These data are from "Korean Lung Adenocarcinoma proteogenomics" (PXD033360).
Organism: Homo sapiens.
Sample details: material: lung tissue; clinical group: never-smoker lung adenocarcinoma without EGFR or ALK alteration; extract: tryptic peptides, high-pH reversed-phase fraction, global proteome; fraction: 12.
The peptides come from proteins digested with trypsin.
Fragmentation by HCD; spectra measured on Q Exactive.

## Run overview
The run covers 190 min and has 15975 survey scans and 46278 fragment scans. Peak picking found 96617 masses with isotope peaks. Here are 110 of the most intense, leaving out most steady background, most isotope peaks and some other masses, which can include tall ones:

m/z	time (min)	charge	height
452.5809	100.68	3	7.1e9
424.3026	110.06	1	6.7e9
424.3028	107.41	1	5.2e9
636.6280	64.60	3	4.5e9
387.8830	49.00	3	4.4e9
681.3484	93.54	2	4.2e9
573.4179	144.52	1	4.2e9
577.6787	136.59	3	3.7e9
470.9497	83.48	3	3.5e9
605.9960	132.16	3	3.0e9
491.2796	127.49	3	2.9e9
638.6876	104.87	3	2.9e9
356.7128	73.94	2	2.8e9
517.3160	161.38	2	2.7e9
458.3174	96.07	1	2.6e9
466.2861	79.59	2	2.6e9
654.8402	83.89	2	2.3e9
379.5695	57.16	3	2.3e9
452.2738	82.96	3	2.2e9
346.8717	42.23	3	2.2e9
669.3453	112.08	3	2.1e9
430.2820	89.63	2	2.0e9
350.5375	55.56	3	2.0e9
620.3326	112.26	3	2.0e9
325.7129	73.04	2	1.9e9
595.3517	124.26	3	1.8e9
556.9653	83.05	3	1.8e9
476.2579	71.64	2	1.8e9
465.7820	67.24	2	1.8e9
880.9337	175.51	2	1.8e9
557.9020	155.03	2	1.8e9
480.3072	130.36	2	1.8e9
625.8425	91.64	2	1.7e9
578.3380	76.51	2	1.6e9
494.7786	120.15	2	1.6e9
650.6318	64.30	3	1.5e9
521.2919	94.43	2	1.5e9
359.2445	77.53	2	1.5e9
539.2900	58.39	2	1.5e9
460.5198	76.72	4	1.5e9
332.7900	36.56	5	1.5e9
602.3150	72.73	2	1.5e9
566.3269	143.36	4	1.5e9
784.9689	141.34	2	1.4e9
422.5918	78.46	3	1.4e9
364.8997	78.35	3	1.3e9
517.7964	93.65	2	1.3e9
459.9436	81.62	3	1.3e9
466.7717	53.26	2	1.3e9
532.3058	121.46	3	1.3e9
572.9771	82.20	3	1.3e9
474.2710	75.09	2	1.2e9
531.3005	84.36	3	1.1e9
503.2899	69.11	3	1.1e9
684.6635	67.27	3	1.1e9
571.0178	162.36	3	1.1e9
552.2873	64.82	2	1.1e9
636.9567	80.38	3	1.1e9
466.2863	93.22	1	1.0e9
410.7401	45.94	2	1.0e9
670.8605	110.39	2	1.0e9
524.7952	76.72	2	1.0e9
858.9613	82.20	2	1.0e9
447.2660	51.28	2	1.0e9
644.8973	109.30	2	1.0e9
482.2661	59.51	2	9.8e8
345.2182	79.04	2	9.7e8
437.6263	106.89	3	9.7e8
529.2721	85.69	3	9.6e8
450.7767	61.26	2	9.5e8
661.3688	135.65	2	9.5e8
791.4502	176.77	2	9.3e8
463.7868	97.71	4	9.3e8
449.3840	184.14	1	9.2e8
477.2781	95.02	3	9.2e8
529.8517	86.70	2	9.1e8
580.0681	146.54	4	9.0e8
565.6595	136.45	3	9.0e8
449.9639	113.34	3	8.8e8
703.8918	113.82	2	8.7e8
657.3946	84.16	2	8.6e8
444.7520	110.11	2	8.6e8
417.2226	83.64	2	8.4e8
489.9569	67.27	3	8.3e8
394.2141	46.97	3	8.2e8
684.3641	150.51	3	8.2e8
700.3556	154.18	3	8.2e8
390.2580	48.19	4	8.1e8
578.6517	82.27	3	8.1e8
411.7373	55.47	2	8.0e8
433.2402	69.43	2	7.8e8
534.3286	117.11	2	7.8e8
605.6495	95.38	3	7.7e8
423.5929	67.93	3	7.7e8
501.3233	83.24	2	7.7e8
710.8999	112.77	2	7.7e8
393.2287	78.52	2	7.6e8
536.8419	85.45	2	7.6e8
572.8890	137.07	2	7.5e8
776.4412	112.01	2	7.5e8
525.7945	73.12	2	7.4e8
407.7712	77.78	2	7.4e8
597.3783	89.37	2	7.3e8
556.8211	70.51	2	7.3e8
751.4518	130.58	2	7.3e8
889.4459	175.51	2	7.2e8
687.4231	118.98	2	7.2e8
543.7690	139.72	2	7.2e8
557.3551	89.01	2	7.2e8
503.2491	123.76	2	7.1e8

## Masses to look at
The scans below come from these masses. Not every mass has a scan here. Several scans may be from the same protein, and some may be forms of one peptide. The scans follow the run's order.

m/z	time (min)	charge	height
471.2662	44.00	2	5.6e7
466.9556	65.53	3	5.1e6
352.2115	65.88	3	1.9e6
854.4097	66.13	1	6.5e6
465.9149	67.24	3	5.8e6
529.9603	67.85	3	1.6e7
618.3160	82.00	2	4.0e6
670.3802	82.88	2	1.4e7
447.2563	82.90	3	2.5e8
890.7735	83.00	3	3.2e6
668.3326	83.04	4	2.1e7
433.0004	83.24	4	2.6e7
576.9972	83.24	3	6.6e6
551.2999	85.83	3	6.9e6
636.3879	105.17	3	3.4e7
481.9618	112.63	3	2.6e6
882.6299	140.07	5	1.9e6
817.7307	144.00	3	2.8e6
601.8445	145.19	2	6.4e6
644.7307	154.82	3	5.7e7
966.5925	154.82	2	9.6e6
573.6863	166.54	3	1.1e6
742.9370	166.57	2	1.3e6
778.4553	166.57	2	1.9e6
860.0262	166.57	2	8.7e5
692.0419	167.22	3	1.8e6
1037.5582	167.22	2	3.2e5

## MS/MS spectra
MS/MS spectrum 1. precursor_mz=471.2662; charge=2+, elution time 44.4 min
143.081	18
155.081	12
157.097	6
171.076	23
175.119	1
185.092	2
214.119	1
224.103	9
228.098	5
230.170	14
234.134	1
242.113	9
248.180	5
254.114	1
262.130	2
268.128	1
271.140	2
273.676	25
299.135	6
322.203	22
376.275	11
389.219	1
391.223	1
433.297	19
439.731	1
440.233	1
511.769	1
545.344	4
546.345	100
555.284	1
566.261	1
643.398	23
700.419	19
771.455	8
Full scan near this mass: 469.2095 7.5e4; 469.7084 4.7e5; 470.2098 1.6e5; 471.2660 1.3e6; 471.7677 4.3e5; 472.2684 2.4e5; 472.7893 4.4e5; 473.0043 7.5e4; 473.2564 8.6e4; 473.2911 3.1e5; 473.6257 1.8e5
Possible peptides:
1) [+42.0106]-QPPGGSK[+229.1629] - probable
Fragment annotation: a1 at 143.081, b1 at 171.076, whole tag at 230.170, b2 at 268.128, y1 at 376.275, b6 at 566.261, y6 at 771.455

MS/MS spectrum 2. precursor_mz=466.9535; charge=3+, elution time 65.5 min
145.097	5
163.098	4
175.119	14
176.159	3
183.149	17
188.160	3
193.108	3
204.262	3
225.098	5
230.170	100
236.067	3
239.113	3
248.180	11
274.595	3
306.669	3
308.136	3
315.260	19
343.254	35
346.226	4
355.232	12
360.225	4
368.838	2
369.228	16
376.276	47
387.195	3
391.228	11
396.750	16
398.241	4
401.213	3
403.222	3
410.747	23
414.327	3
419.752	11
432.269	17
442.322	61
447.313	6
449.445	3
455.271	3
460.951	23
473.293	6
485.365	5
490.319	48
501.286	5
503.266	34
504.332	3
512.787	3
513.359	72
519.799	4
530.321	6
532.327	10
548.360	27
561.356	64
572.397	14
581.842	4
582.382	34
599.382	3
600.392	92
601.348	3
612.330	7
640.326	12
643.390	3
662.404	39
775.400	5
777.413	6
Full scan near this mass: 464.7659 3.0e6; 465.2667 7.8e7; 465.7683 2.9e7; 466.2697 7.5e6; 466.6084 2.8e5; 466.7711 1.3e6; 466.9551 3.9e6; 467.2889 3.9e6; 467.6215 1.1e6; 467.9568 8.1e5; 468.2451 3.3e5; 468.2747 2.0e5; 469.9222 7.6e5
Possible peptides:
1) [+229.1629]-IVASHTANK[+229.1629] - secure
Fragment annotation: internal-SH at 225.098, whole tag at 230.170, internal-HT at 239.113, a1 at 315.260, b1 at 343.254, b5-H2O++ at 360.225, b5++ at 369.228, y1 at 376.276, y5-H2O++ at 391.228, b6-H2O++ at 410.747, a2 at 414.327, b6++ at 419.752, b2 at 442.322, b7++ at 455.271, precursor-H2O+++ at 460.951, y2-NH3 at 473.293, a3 at 485.365, y2 at 490.319, b3 at 513.359, y8-H2O++ at 519.799, y3 at 561.356, a4 at 572.397, b4-H2O at 582.382, b4 at 600.392, y4 at 662.404

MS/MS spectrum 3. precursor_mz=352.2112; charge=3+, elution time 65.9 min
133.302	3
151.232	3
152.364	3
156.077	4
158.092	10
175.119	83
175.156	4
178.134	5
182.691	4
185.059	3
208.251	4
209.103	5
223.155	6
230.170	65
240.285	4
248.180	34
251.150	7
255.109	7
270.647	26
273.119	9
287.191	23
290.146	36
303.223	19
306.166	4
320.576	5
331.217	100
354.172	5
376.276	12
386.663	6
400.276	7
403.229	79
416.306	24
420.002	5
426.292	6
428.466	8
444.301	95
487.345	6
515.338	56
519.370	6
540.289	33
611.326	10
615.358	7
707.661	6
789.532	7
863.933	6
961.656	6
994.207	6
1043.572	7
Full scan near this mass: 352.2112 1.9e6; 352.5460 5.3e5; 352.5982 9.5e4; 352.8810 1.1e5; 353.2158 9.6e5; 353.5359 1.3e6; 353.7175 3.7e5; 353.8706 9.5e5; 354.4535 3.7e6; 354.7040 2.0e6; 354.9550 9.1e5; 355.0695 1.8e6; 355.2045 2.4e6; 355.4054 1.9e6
Possible peptides:
1) [+229.1629]-TIAHLDR - secure
Fragment annotation: y1-NH3 at 158.092, y1 at 175.119, internal-AH at 209.103, internal-HL-CO at 223.155, whole tag at 230.170, internal-HL at 251.150, y4++ at 270.647, y2-NH3 at 273.119, y2 at 290.146, a1 at 303.223, y5++ at 306.166, b1 at 331.217, y3 at 403.229, a2 at 416.306, b2-H2O at 426.292, b2 at 444.301, a3 at 487.345, b3 at 515.338, y4 at 540.289, y5 at 611.326

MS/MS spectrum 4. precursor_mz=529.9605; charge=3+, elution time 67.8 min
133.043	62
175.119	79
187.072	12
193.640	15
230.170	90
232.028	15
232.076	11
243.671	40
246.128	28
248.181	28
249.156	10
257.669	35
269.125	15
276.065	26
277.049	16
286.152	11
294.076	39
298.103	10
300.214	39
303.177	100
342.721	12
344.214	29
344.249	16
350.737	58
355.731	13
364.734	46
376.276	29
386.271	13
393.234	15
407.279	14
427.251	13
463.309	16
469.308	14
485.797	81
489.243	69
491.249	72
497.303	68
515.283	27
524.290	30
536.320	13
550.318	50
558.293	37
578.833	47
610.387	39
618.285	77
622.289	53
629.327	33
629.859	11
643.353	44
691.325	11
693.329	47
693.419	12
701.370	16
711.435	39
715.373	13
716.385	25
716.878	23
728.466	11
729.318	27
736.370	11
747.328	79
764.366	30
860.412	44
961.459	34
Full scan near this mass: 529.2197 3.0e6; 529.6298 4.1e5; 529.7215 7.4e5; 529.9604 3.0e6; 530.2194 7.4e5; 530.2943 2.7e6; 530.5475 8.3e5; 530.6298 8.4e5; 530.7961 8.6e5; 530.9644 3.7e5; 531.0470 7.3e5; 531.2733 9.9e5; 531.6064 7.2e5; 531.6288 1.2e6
Possible peptides:
1) [+229.1629]-RQITIEEGEQR - secure
Fragment annotation: y1 at 175.119, internal-EG at 187.072, b1++ at 193.640, whole tag at 230.170, b2-NH3++ at 249.156, b2++ at 257.669, y2-NH3 at 286.152, y2 at 303.177, b4-H2O++ at 355.731, b4++ at 364.734, b1 at 386.271, b6++ at 485.797, y4 at 489.243, b2-NH3 at 497.303, precursor-NH3+++ at 524.290, b7++ at 550.318, b8++ at 578.833, b3-NH3 at 610.387, y5 at 618.285, b9++ at 643.353, b4-NH3 at 711.435, b4 at 728.466, y6-H2O at 729.318, y6 at 747.328, y7 at 860.412, y8 at 961.459

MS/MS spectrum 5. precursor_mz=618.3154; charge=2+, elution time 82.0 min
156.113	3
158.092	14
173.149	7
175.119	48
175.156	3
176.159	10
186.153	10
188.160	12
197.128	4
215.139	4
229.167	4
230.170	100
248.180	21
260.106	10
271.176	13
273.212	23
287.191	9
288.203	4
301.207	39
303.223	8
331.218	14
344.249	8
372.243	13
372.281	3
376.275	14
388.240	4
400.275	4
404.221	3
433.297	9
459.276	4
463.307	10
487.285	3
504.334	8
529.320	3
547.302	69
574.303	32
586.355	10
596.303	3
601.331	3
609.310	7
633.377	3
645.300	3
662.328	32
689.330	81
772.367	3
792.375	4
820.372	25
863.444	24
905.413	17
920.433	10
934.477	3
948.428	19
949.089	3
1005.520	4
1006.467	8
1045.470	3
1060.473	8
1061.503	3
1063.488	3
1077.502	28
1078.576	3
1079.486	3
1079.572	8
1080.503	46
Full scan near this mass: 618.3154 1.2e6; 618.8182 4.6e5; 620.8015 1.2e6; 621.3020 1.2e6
Possible peptides:
1) [+229.1629]-TGADDMQIR - secure
Fragment annotation: y1-NH3 at 158.092, y1 at 175.119, whole tag at 230.170, internal-MQ at 260.106, y2-NH3 at 271.176, y2 at 288.203, a1 at 303.223, b1 at 331.218, b2 at 388.240, b3 at 459.276, y4 at 547.302, b4 at 574.303, precursor-H2O++ at 609.310, y5-NH3 at 645.300, y5 at 662.328, b5 at 689.330, a6 at 792.375, b6 at 820.372, y8 at 905.413, a7 at 920.433, b7 at 948.428, b8 at 1061.503

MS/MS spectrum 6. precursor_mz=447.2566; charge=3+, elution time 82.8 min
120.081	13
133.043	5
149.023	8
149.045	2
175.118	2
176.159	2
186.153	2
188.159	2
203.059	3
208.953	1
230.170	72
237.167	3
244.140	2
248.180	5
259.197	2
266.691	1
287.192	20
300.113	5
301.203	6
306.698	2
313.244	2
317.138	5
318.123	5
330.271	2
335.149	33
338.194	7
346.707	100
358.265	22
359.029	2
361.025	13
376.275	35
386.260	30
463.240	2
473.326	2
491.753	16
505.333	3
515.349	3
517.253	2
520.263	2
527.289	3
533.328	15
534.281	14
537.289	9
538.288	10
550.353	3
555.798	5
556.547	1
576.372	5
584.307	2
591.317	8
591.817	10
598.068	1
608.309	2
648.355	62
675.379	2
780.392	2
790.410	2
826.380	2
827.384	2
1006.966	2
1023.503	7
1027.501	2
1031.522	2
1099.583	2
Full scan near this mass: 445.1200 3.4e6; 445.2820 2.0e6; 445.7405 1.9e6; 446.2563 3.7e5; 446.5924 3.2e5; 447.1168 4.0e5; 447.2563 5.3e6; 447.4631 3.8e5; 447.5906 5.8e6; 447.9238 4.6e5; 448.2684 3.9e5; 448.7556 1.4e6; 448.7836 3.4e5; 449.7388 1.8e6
Possible peptides:
1) [+229.1629]-GVFDC[+57.0215]RK[+229.1629] - secure
Fragment annotation: F immonium at 120.081, C(cam) immonium at 133.043, whole tag at 230.170, a1 at 259.197, y2++ at 266.691, b1 at 287.192, internal-C[+57.0215]R at 317.138, y3-NH3++ at 338.194, y3++ at 346.707, a2 at 358.265, y1 at 376.275, b2 at 386.260, a3 at 505.333, y2-NH3 at 515.349, y6++ at 527.289, b3 at 533.328, b4 at 648.355, y3-NH3 at 675.379, y4-NH3 at 790.410

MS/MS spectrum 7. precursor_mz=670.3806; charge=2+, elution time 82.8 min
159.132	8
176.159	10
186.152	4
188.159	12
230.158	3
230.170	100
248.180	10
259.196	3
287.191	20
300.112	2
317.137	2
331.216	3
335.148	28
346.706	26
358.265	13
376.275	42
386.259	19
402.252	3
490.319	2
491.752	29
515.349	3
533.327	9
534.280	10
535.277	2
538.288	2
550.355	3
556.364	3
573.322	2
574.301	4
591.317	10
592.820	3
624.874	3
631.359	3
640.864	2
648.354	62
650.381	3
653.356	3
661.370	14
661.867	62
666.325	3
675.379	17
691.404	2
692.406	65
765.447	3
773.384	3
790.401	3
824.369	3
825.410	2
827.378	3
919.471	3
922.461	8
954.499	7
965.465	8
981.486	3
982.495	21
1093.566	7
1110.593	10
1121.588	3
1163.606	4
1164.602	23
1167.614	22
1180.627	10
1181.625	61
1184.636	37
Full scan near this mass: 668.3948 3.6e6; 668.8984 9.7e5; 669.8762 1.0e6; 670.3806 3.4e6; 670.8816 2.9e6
Same neutral mass as scan 6, at another charge and at about the same time. Recurring here: scan 6's b1, b2, b3, b4 and y1.
Possible peptides:
1) [+229.1629]-GVFDC[+57.0215]RK[+229.1629] - probable
Fragment annotation: whole tag at 230.170, a1 at 259.196, b1 at 287.191, a2 at 358.265, y1 at 376.275, b2 at 386.259, y2-NH3 at 515.349, b3 at 533.327, b4 at 648.354, precursor-H2O++ at 661.370, precursor-NH3++ at 661.867, y3-NH3 at 675.379, y3 at 692.406, y4-NH3 at 790.401, y5 at 954.499

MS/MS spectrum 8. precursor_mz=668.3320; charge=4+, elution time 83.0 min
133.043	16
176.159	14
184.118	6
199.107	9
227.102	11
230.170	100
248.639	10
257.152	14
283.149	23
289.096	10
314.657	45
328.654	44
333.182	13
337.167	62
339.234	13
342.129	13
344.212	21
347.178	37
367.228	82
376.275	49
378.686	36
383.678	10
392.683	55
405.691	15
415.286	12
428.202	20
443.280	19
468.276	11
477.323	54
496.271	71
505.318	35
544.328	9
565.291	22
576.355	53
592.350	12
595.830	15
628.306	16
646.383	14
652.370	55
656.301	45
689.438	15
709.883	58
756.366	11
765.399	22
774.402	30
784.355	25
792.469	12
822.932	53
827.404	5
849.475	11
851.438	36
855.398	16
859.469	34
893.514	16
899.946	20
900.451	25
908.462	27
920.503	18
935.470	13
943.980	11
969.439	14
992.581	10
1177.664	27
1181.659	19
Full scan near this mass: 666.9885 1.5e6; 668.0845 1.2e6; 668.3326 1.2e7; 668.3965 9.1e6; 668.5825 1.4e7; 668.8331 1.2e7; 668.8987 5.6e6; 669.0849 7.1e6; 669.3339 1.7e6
Possible peptides:
1) [+229.1629]-HEC[+57.0215]QANGPEDLNRAC[+57.0215]IAEK[+229.1629] - secure
Fragment annotation: C(cam) immonium at 133.043, b1++ at 184.118, internal-PE-CO at 199.107, internal-PE at 227.102, whole tag at 230.170, b2++ at 248.639, internal-C[+57.0215]Q at 289.096, b3++ at 328.654, a1 at 339.234, internal-PED at 342.129, b1 at 367.228, y1 at 376.275, b4-H2O++ at 383.678, b4++ at 392.683, b5++ at 428.202, a2 at 468.276, b2 at 496.271, y2 at 505.318, y3 at 576.355, y8++ at 595.830, a3 at 628.306, y9++ at 652.370, b3 at 656.301, y4 at 689.438, y10++ at 709.883, a4 at 756.366, y11-H2O++ at 765.399, y11++ at 774.402, b4 at 784.355, y12++ at 822.932, a5 at 827.404, y5 at 849.475, y13++ at 851.438, b5 at 855.398, y14-NH3++ at 899.946, y14-NH3++ isotope at 900.451, y14++ at 908.462, y6 at 920.503, y15-NH3++ at 935.470, y15++ at 943.980, b6 at 969.439

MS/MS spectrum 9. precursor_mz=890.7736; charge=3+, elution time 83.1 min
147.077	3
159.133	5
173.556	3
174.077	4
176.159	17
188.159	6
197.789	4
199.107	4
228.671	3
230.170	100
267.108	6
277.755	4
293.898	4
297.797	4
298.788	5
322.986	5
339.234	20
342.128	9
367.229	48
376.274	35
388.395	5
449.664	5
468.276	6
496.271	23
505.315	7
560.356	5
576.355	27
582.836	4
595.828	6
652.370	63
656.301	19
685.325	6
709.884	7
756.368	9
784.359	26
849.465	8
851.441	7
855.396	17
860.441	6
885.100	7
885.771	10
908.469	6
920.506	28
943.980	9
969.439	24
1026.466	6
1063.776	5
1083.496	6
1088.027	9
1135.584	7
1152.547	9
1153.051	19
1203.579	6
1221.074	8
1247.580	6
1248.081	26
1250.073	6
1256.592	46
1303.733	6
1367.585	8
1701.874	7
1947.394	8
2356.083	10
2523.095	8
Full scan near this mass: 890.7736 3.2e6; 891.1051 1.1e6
Same neutral mass as scan 8, in a different charge state and at about the same time. Shared peaks include that scan's y5, y6, y8++, y9++, y10++, y13++, y14++ and y15++.
Possible peptides:
1) [+229.1629]-HEC[+57.0215]QANGPEDLNRAC[+57.0215]IAEK[+229.1629] - secure
Fragment annotation: whole tag at 230.170, a1 at 339.234, internal-PED at 342.128, b1 at 367.229, y1 at 376.274, a2 at 468.276, b2 at 496.271, y2 at 505.315, y3 at 576.355, y8++ at 595.828, y9++ at 652.370, b3 at 656.301, y10++ at 709.884, a4 at 756.368, b4 at 784.359, y5 at 849.465, y13++ at 851.441, b5 at 855.396, precursor-NH3+++ at 885.100, y14++ at 908.469, y6 at 920.506, y15++ at 943.980, b6 at 969.439, b7 at 1026.466, b17++ at 1083.496, y17++ at 1088.027, y18++ at 1152.547, y18++ isotope at 1153.051, y9 at 1303.733, b10 at 1367.585, y13 at 1701.874

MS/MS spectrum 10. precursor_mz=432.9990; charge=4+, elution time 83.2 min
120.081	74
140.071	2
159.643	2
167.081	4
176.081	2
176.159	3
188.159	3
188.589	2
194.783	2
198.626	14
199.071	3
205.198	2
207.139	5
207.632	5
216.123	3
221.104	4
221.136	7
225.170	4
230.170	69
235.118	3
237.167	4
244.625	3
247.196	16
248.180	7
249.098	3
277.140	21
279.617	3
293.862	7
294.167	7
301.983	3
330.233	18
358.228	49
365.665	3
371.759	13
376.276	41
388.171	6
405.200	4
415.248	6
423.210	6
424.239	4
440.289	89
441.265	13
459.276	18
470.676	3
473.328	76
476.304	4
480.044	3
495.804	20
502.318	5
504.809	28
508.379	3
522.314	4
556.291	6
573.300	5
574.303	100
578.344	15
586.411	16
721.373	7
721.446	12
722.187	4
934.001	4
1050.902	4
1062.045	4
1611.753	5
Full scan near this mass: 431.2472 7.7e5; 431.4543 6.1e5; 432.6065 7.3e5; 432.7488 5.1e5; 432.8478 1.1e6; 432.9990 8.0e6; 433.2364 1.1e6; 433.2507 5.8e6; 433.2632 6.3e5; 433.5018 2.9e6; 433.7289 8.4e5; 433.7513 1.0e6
Possible peptides:
1) [+229.1629]-QTDFEHRIPK[+229.1629] - secure
Fragment annotation: F immonium at 120.081, whole tag at 230.170, y2++ at 237.167, y5+++ at 293.862, internal-HR at 294.167, a1 at 330.233, b1 at 358.228, y4++ at 371.759, y1 at 376.276, internal-EHR-H2O at 405.200, internal-EHR at 423.210, y8+++ at 424.239, y5++ at 440.289, b2-H2O at 441.265, b2 at 459.276, y2 at 473.328, y6-H2O++ at 495.804, y6++ at 504.809, b3-H2O at 556.291, b3 at 574.303, y7++ at 578.344, y3 at 586.411, b4 at 721.373

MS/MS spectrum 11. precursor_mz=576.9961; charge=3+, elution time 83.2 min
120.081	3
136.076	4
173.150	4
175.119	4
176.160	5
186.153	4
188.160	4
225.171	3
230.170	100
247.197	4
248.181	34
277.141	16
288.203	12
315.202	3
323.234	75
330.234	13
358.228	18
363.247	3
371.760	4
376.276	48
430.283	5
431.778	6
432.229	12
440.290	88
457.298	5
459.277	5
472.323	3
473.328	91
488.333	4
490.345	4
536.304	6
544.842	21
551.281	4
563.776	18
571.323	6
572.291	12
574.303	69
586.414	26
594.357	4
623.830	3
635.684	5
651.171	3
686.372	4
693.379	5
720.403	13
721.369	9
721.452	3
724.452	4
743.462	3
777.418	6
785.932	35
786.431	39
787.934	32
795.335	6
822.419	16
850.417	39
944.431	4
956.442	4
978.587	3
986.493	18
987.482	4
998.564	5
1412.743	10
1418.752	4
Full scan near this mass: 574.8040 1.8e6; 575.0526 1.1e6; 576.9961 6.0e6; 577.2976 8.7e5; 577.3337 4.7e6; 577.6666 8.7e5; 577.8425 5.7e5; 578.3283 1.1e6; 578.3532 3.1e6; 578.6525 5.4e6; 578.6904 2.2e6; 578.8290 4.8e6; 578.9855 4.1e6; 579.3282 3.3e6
Same neutral mass as scan 10, at another charge and at about the same time. Shared peaks include that scan's b2, b3, b4, y1, y2, y3, y4++ and y5++.
Possible peptides:
1) [+229.1629]-QTDFEHRIPK[+229.1629] - secure
Fragment annotation: F immonium at 120.081, whole tag at 230.170, a1 at 330.234, b1 at 358.228, y4-NH3++ at 363.247, y4++ at 371.760, y1 at 376.276, y5-NH3++ at 431.778, y5++ at 440.290, b2 at 459.277, y2 at 473.328, b7-NH3++ at 563.776, precursor-NH3+++ at 571.323, b7++ at 572.291, b3 at 574.303, y3 at 586.414, a4 at 693.379, b4 at 721.369, a5 at 822.419, b5 at 850.417, b6 at 987.482

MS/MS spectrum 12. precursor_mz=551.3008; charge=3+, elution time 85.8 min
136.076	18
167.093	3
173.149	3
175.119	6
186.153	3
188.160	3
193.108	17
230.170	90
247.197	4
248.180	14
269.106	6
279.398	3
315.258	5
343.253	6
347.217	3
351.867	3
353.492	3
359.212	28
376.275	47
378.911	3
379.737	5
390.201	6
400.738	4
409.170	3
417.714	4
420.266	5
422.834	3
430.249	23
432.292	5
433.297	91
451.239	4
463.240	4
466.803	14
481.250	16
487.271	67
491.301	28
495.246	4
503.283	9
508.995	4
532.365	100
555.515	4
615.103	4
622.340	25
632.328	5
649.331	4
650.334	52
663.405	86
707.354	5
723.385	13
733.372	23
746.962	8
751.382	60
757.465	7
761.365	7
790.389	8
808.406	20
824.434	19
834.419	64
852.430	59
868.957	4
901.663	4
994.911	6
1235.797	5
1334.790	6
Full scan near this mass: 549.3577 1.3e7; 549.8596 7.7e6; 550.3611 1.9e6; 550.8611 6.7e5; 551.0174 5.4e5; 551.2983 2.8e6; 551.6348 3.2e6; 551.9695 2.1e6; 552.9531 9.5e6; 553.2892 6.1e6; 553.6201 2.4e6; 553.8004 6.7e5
Possible peptides:
1) [+229.1629]-EAGYTTHMVGK[+229.1629] - secure
Fragment annotation: Y immonium at 136.076, whole tag at 230.170, internal-HM at 269.106, b1 at 359.212, y1 at 376.275, y5++ at 400.738, b2 at 430.249, y2 at 433.297, b3 at 487.271, b7++ at 495.246, y3 at 532.365, a4 at 622.340, b4-H2O at 632.328, b4 at 650.334, y4 at 663.405, a5 at 723.385, b5-H2O at 733.372, b5 at 751.382, a6 at 824.434, b6-H2O at 834.419, b6 at 852.430

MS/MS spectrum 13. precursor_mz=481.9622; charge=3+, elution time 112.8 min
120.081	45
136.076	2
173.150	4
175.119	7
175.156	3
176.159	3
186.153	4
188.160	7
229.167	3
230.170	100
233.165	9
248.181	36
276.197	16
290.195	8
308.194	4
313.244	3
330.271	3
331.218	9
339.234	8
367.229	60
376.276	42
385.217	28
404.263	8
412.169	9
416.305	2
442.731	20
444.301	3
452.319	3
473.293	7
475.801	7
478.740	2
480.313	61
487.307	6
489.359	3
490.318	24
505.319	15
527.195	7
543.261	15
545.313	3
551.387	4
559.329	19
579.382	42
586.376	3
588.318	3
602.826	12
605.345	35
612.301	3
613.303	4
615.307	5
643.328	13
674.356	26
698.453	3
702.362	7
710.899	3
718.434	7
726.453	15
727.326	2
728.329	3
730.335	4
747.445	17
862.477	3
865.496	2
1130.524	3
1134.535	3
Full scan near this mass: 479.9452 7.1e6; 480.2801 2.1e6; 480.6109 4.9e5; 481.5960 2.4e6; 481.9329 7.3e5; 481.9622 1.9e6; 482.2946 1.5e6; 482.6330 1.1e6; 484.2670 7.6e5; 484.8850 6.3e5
Possible peptides:
1) [+229.1629]-HLVFIDNK[+229.1629] - secure
Fragment annotation: F immonium at 120.081, whole tag at 230.170, b3++ at 290.195, a1 at 339.234, b1 at 367.229, y1 at 376.276, a2 at 452.319, y2-NH3 at 473.293, b2 at 480.313, y2 at 490.318, a3 at 551.387, b3 at 579.382, y3-NH3 at 588.318, y3 at 605.345, a4 at 698.453, y4 at 718.434, b4 at 726.453, y5 at 865.496

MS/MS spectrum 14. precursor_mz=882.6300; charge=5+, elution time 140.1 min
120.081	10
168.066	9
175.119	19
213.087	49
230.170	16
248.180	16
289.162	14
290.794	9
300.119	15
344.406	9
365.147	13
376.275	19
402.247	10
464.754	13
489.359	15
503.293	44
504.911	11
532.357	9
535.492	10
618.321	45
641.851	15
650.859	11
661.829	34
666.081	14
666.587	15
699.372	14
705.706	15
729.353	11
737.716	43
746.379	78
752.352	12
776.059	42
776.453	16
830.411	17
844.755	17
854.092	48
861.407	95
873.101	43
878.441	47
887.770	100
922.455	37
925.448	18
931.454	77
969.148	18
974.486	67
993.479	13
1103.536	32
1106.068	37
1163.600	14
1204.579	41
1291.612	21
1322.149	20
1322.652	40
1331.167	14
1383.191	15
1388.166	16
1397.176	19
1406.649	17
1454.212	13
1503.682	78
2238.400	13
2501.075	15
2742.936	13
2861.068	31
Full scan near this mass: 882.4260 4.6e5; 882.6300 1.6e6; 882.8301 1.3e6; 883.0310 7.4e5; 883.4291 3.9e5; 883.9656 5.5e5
Possible peptides:
1) [+229.1629]-EQGLRDIASTPHELYRN[+0.9840]DYATMLPDSTEIDQDTINR as its M+1 isotope - probable
Fragment annotation: y1 at 175.119, internal-PD at 213.087, whole tag at 230.170, y2 at 289.162, internal-PDS at 300.119, y3 at 402.247, b6++ at 464.754, y4 at 503.293, y5 at 618.321, b10-H2O++ at 641.851, b10++ at 650.859, b11++ at 699.372, y6-NH3 at 729.353, b17+++ at 737.716, y6 at 746.379, y13++ at 752.352, b18+++ at 776.059, b19+++ at 830.411, b20+++ at 854.092, y7 at 861.407, b21+++ at 887.770, b22+++ at 931.454, b23+++ at 969.148, y8 at 974.486, y9 at 1103.536, b17++ at 1106.068, b18++ at 1163.600, y10 at 1204.579, y11 at 1291.612, b21-H2O++ at 1322.149, b21-NH3++ at 1322.652, b21++ at 1331.167, b22-NH3++ at 1388.166, y12 at 1406.649, y13 at 1503.682

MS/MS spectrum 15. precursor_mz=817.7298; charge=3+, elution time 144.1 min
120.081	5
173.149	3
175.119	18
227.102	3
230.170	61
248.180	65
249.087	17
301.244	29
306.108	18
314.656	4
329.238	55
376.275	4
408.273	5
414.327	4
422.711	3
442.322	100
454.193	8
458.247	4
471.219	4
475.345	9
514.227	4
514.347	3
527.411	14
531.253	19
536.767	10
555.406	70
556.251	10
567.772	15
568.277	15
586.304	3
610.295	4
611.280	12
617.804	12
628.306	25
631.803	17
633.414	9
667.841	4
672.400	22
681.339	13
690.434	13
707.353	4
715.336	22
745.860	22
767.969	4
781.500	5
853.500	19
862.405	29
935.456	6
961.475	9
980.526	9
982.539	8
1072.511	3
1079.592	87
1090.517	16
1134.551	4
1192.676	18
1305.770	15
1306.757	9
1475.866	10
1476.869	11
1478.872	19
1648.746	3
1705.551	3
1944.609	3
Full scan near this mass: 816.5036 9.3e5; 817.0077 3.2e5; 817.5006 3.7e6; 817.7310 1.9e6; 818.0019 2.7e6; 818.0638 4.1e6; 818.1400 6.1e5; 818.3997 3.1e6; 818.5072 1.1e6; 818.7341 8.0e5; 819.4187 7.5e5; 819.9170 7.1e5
Possible peptides:
1) [+229.1629]-YGGLHFS[+27.9949]DQVEVFSPPGSDR - outside chance
Fragment annotation: F immonium at 120.081, y1 at 175.119, whole tag at 230.170, y6++ at 314.656, internal-PPGSD at 454.193, y5-NH3 at 514.227, y5 at 531.253, b8++ at 567.772, b8++ isotope at 568.277, y6-H2O at 610.295, y6-NH3 at 611.280, y6 at 628.306, b9++ at 631.803, b10++ at 681.339, y7 at 715.336, b11++ at 745.860, y8 at 862.405, y9 at 961.475, y10-H2O at 1072.511, y10 at 1090.517, b8 at 1134.551

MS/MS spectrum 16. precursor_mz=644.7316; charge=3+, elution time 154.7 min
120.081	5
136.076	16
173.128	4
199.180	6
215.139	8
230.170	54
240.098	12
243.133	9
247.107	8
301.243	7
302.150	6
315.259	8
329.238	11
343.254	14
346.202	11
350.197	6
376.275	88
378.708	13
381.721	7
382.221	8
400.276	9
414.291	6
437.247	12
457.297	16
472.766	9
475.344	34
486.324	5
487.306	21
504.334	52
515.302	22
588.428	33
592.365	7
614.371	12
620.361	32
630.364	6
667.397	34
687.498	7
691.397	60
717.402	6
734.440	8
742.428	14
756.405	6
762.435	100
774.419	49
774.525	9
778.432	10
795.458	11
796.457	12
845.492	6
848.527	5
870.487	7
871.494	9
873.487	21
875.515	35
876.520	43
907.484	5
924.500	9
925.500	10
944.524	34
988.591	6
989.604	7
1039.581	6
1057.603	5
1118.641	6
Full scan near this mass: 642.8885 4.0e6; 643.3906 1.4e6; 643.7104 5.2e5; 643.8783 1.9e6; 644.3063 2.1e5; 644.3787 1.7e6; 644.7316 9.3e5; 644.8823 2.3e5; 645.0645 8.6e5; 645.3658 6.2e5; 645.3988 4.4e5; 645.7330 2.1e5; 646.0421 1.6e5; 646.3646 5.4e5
Possible peptides:
1) [+229.1629]-AISESGVALTSVLVK[+229.1629] - secure
Fragment annotation: whole tag at 230.170, y1 at 376.275, b2 at 414.291, y2 at 475.344, y7-NH3++ at 486.324, y3 at 588.428, b4 at 630.364, y4 at 687.498, b5 at 717.402, b6-H2O at 756.405, b6 at 774.419, y5 at 774.525, a7 at 845.492, b7 at 873.487, b8 at 944.524, b9 at 1057.603

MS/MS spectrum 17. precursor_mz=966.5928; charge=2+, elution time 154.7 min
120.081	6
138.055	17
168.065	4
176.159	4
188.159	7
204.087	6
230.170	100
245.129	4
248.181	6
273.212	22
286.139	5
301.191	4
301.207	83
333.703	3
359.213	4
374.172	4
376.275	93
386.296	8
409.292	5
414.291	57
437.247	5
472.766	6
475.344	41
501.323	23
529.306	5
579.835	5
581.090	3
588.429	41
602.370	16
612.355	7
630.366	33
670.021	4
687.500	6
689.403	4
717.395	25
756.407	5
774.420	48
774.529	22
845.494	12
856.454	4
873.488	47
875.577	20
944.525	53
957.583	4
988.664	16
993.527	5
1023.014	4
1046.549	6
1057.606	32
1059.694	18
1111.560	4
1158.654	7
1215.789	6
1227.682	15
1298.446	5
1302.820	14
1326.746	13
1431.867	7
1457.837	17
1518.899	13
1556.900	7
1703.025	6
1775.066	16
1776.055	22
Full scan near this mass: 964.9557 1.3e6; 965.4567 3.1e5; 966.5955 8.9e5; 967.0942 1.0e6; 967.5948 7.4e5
Same neutral mass as scan 16, at another charge and at about the same time. The peaks in common include that scan's b7, b8, b9, y1, y2, y3, y4 and y5.
Possible peptides:
1) [+229.1629]-AISESGVALTSVLVK[+229.1629] - secure
Fragment annotation: whole tag at 230.170, a1 at 273.212, b1 at 301.207, y1 at 376.275, a2 at 386.296, b2 at 414.291, y2 at 475.344, b3 at 501.323, y3 at 588.429, a4 at 602.370, b4-H2O at 612.355, b4 at 630.366, y4 at 687.500, a5 at 689.403, b5 at 717.395, b6-H2O at 756.407, b6 at 774.420, y5 at 774.529, a7 at 845.494, b7 at 873.488, y6 at 875.577, b8 at 944.525, precursor-H2O++ at 957.583, y7 at 988.664, b9 at 1057.606, y8 at 1059.694, b10 at 1158.654, y10 at 1215.789, b11-H2O at 1227.682, y11 at 1302.820, b12-H2O at 1326.746, y12 at 1431.867, b13 at 1457.837, y13 at 1518.899, b14 at 1556.900

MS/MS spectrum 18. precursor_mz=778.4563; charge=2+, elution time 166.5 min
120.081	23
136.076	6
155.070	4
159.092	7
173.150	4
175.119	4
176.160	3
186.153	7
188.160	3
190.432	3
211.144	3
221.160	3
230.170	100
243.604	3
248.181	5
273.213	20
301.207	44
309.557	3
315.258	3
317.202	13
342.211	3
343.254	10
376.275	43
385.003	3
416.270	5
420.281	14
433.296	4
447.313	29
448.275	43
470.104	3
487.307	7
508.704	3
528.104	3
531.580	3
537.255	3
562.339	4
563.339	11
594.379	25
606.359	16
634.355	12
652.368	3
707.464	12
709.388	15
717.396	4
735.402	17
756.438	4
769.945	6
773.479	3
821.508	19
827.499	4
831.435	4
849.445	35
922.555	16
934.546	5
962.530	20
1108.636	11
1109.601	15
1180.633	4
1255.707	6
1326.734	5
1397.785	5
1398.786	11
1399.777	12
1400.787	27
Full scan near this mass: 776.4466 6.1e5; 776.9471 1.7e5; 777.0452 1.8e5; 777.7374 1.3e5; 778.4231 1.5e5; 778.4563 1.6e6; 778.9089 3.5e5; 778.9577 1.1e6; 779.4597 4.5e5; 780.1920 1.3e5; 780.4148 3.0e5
Possible peptides:
1) [+229.1629]-AFWTNLFAK[+229.1629] - secure
Fragment annotation: F immonium at 120.081, W immonium at 159.092, whole tag at 230.170, a1 at 273.213, b1 at 301.207, y1 at 376.275, a2 at 420.281, y2 at 447.313, b2 at 448.275, y3 at 594.379, a3 at 606.359, b3 at 634.355, y4 at 707.464, b4-H2O at 717.396, b4 at 735.402, precursor-NH3++ at 769.945, y5 at 821.508, b5-H2O at 831.435, b5 at 849.445, y6 at 922.555, b6 at 962.530, y7 at 1108.636, b7 at 1109.601, b8 at 1180.633, y8 at 1255.707

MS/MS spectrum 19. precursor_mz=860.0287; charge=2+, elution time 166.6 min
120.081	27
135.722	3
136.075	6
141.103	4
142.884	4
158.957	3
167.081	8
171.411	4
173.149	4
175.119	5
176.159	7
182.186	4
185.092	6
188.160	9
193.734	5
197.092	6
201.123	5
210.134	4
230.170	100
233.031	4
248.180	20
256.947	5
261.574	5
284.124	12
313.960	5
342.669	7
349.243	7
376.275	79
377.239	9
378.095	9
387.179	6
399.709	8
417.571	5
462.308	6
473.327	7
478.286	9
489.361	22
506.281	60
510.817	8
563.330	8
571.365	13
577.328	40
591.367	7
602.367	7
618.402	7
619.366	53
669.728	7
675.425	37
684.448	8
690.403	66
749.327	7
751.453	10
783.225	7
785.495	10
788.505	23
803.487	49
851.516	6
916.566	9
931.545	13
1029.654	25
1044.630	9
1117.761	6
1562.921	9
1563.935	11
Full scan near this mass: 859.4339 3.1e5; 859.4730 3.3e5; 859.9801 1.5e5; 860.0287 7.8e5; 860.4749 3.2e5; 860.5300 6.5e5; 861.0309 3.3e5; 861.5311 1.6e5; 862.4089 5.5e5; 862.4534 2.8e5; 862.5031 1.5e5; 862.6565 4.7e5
Possible peptides:
1) [+229.1629]-FELALQLGELK[+229.1629] - secure
Fragment annotation: F immonium at 120.081, whole tag at 230.170, a1 at 349.243, y1 at 376.275, b1 at 377.239, a2 at 478.286, y2 at 489.361, b2 at 506.281, a3 at 591.367, y3 at 618.402, b3 at 619.366, y4 at 675.425, b4 at 690.403, y5 at 788.505, b5 at 803.487, precursor-NH3++ at 851.516, y6 at 916.566, b6 at 931.545, y7 at 1029.654, b7 at 1044.630

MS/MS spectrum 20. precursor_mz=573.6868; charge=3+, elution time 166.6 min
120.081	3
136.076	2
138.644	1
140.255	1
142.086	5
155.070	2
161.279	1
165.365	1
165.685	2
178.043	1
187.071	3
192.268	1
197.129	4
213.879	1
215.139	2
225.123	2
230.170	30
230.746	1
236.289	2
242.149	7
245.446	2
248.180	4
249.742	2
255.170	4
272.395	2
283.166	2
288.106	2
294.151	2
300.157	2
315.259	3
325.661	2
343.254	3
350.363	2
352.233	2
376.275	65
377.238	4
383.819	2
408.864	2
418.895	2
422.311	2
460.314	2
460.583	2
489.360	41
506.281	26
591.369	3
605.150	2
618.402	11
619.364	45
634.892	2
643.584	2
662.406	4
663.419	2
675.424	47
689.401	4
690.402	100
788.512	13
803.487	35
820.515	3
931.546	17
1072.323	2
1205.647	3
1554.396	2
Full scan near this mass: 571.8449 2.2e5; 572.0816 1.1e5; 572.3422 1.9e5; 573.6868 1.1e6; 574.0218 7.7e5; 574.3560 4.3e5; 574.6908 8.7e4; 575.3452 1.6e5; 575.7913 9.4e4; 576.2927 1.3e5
The same neutral mass as scan 19, in a different charge state and at about the same time. Shared peaks include scan 19's b4, b5, b6, y1, y2, y3, y4 and y5.
Possible peptides:
1) [+229.1629]-FELALQLGELK[+229.1629] - secure
Fragment annotation: F immonium at 120.081, internal-GE at 187.071, whole tag at 230.170, internal-LQ at 242.149, internal-LGE at 300.157, y1 at 376.275, b1 at 377.238, y2 at 489.360, b2 at 506.281, a3 at 591.369, y3 at 618.402, b3 at 619.364, a4 at 662.406, y4 at 675.424, b4 at 690.402, y5 at 788.512, b5 at 803.487, b6 at 931.546

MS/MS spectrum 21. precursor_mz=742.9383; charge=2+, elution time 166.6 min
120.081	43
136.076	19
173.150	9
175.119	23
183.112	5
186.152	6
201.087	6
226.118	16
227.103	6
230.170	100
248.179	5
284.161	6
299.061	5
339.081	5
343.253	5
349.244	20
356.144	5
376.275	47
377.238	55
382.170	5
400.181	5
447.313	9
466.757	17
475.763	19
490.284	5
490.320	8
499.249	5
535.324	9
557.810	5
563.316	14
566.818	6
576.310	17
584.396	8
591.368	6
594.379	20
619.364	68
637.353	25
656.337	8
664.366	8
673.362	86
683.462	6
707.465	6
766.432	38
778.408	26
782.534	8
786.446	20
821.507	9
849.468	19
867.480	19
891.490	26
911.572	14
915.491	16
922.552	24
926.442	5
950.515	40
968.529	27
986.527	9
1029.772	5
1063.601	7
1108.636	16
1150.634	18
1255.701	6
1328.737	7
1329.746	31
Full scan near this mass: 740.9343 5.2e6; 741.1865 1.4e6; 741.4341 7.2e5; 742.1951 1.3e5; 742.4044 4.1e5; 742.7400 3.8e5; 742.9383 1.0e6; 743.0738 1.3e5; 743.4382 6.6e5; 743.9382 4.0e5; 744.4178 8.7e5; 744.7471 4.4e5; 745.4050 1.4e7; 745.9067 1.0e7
Compared with scan 18, the neutral mass is about 71.04 Da lighter. The two peak together, so the shorter may have broken off the longer in the ion source. Recurring here: that scan's y1, y2, y3, y4, y5, y6 and y7. Shifted by that mass: scan 18's b2 to 377.238 (b1 here), b3 to 563.316 (b2 here), b4 to 664.366 (b3 here), b5 to 778.408 (b4 here), b6 to 891.490 (b5 here).
Possible peptides:
1) [+229.1629]-FWTNLFAK[+229.1629] - secure
Fragment annotation: F immonium at 120.081, whole tag at 230.170, a1 at 349.244, y1 at 376.275, b1 at 377.238, y2 at 447.313, a2 at 535.324, b2 at 563.316, y3 at 594.379, b3 at 664.366, y4 at 707.465, b4 at 778.408, y5 at 821.507, b5 at 891.490, y6 at 922.552, y7 at 1108.636

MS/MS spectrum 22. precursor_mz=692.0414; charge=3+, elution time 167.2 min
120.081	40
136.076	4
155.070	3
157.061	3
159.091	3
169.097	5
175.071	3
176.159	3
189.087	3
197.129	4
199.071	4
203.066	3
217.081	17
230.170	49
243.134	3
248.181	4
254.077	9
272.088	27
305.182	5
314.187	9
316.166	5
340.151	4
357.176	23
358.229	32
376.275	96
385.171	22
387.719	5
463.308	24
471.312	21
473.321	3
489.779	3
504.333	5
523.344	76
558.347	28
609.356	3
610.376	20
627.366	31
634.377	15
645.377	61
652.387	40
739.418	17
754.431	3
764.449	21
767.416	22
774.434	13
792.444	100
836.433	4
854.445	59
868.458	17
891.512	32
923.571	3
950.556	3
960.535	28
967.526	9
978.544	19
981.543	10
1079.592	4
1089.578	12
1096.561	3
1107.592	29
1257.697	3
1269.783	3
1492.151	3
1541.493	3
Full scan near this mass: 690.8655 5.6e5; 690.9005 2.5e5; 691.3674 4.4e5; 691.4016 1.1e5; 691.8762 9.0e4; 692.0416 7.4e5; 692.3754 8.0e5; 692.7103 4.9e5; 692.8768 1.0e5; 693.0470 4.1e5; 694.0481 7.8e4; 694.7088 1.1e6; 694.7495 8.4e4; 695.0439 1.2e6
Possible peptides:
1) [+229.1629]-QISSFVSEISDEFK[+229.1629] - secure
Fragment annotation: F immonium at 120.081, internal-SS-H2O at 157.061, internal-SS at 175.071, internal-SE-CO at 189.087, internal-SE-H2O at 199.071, internal-SD at 203.066, internal-SE at 217.081, whole tag at 230.170, internal-EI at 243.134, b1 at 358.229, y1 at 376.275, b2 at 471.312, y2 at 523.344, b3 at 558.347, b4-H2O at 627.366, y3-H2O at 634.377, b4 at 645.377, y3 at 652.387, a5 at 764.449, y4 at 767.416, b5-H2O at 774.434, b5 at 792.444, y5-H2O at 836.433, y5 at 854.445, b6 at 891.512, a7 at 950.556, b7-H2O at 960.535, y6 at 967.526, b7 at 978.544, a8 at 1079.592, b8-H2O at 1089.578, b8 at 1107.592

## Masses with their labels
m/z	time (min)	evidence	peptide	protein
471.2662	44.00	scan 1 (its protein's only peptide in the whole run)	[+42.0106]-QPPGGSK[+229.1629]	Morphogenetic neuropeptide (P69208) (rests on one peptide)
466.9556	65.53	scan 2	[+229.1629]-IVASHTANK[+229.1629]	COPB2
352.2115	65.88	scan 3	[+229.1629]-TIAHLDR	COPB2
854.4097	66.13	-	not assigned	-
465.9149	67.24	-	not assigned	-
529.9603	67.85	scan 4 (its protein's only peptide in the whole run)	[+229.1629]-RQITIEEGEQR	RAB6B (rests on one peptide)
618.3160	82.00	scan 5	[+229.1629]-TGADDMQIR	COPB2
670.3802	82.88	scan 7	[+229.1629]-GVFDC[+57.0215]RK[+229.1629]	PFKP
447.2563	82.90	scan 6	[+229.1629]-GVFDC[+57.0215]RK[+229.1629]	PFKP
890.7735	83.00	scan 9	[+229.1629]-HEC[+57.0215]QANGPEDLNRAC[+57.0215]IAEK[+229.1629]	DSTN
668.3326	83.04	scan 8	[+229.1629]-HEC[+57.0215]QANGPEDLNRAC[+57.0215]IAEK[+229.1629]	DSTN
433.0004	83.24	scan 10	[+229.1629]-QTDFEHRIPK[+229.1629]	PFKP (or a close relative)
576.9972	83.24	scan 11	[+229.1629]-QTDFEHRIPK[+229.1629]	PFKP (or a close relative)
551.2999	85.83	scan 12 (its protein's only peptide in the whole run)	[+229.1629]-EAGYTTHMVGK[+229.1629]	ARSB (rests on one peptide)
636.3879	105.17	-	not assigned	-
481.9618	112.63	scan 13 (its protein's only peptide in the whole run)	[+229.1629]-HLVFIDNK[+229.1629]	GASK1B (rests on one peptide)
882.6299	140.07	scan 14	[+229.1629]-EQGLRDIASTPHELYRN[+0.9840]DYATMLPDSTEIDQDTINR as its M+1 isotope	COL6A2
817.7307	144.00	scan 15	[+229.1629]-YGGLHFS[+27.9949]DQVEVFSPPGSDR (only a guess)	COL6A2, if the peptide is right
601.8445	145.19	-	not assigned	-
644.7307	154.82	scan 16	[+229.1629]-AISESGVALTSVLVK[+229.1629]	CES1 (or a close relative)
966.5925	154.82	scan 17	[+229.1629]-AISESGVALTSVLVK[+229.1629]	CES1 (or a close relative)
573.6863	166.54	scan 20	[+229.1629]-FELALQLGELK[+229.1629]	COPB2
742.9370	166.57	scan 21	[+229.1629]-FWTNLFAK[+229.1629]	CES1
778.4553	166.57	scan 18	[+229.1629]-AFWTNLFAK[+229.1629]	CES1
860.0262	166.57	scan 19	[+229.1629]-FELALQLGELK[+229.1629]	COPB2
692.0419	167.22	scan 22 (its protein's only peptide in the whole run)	[+229.1629]-QISSFVSEISDEFK[+229.1629]	COPG2 (rests on one peptide)
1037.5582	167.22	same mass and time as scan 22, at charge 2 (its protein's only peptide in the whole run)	[+229.1629]-QISSFVSEISDEFK[+229.1629]	COPG2 (rests on one peptide)

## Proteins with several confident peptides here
- Scans 2, 3, 5, 19 and 20: 4 peptides of Coatomer subunit beta' (COPB2, P35606). These scans cover residues 74-82, 553-559, 645-655 and 864-872 of its 906 residues.
- Scans 6, 7, 10 and 11: 2 peptides of ATP-dependent 6-phosphofructokinase, platelet type (PFKP, Q01813). These scans cover residues 660-666 and 738-747 of its 784 residues. 1 of the peptides could also come from a close relative.
- Scans 16, 17, 18 and 21: 3 peptides of Liver carboxylesterase 1 (CES1, P23141). These scans cover residues 243-257 and 545-553 of its 567 residues. 1 of the peptides could also come from a close relative.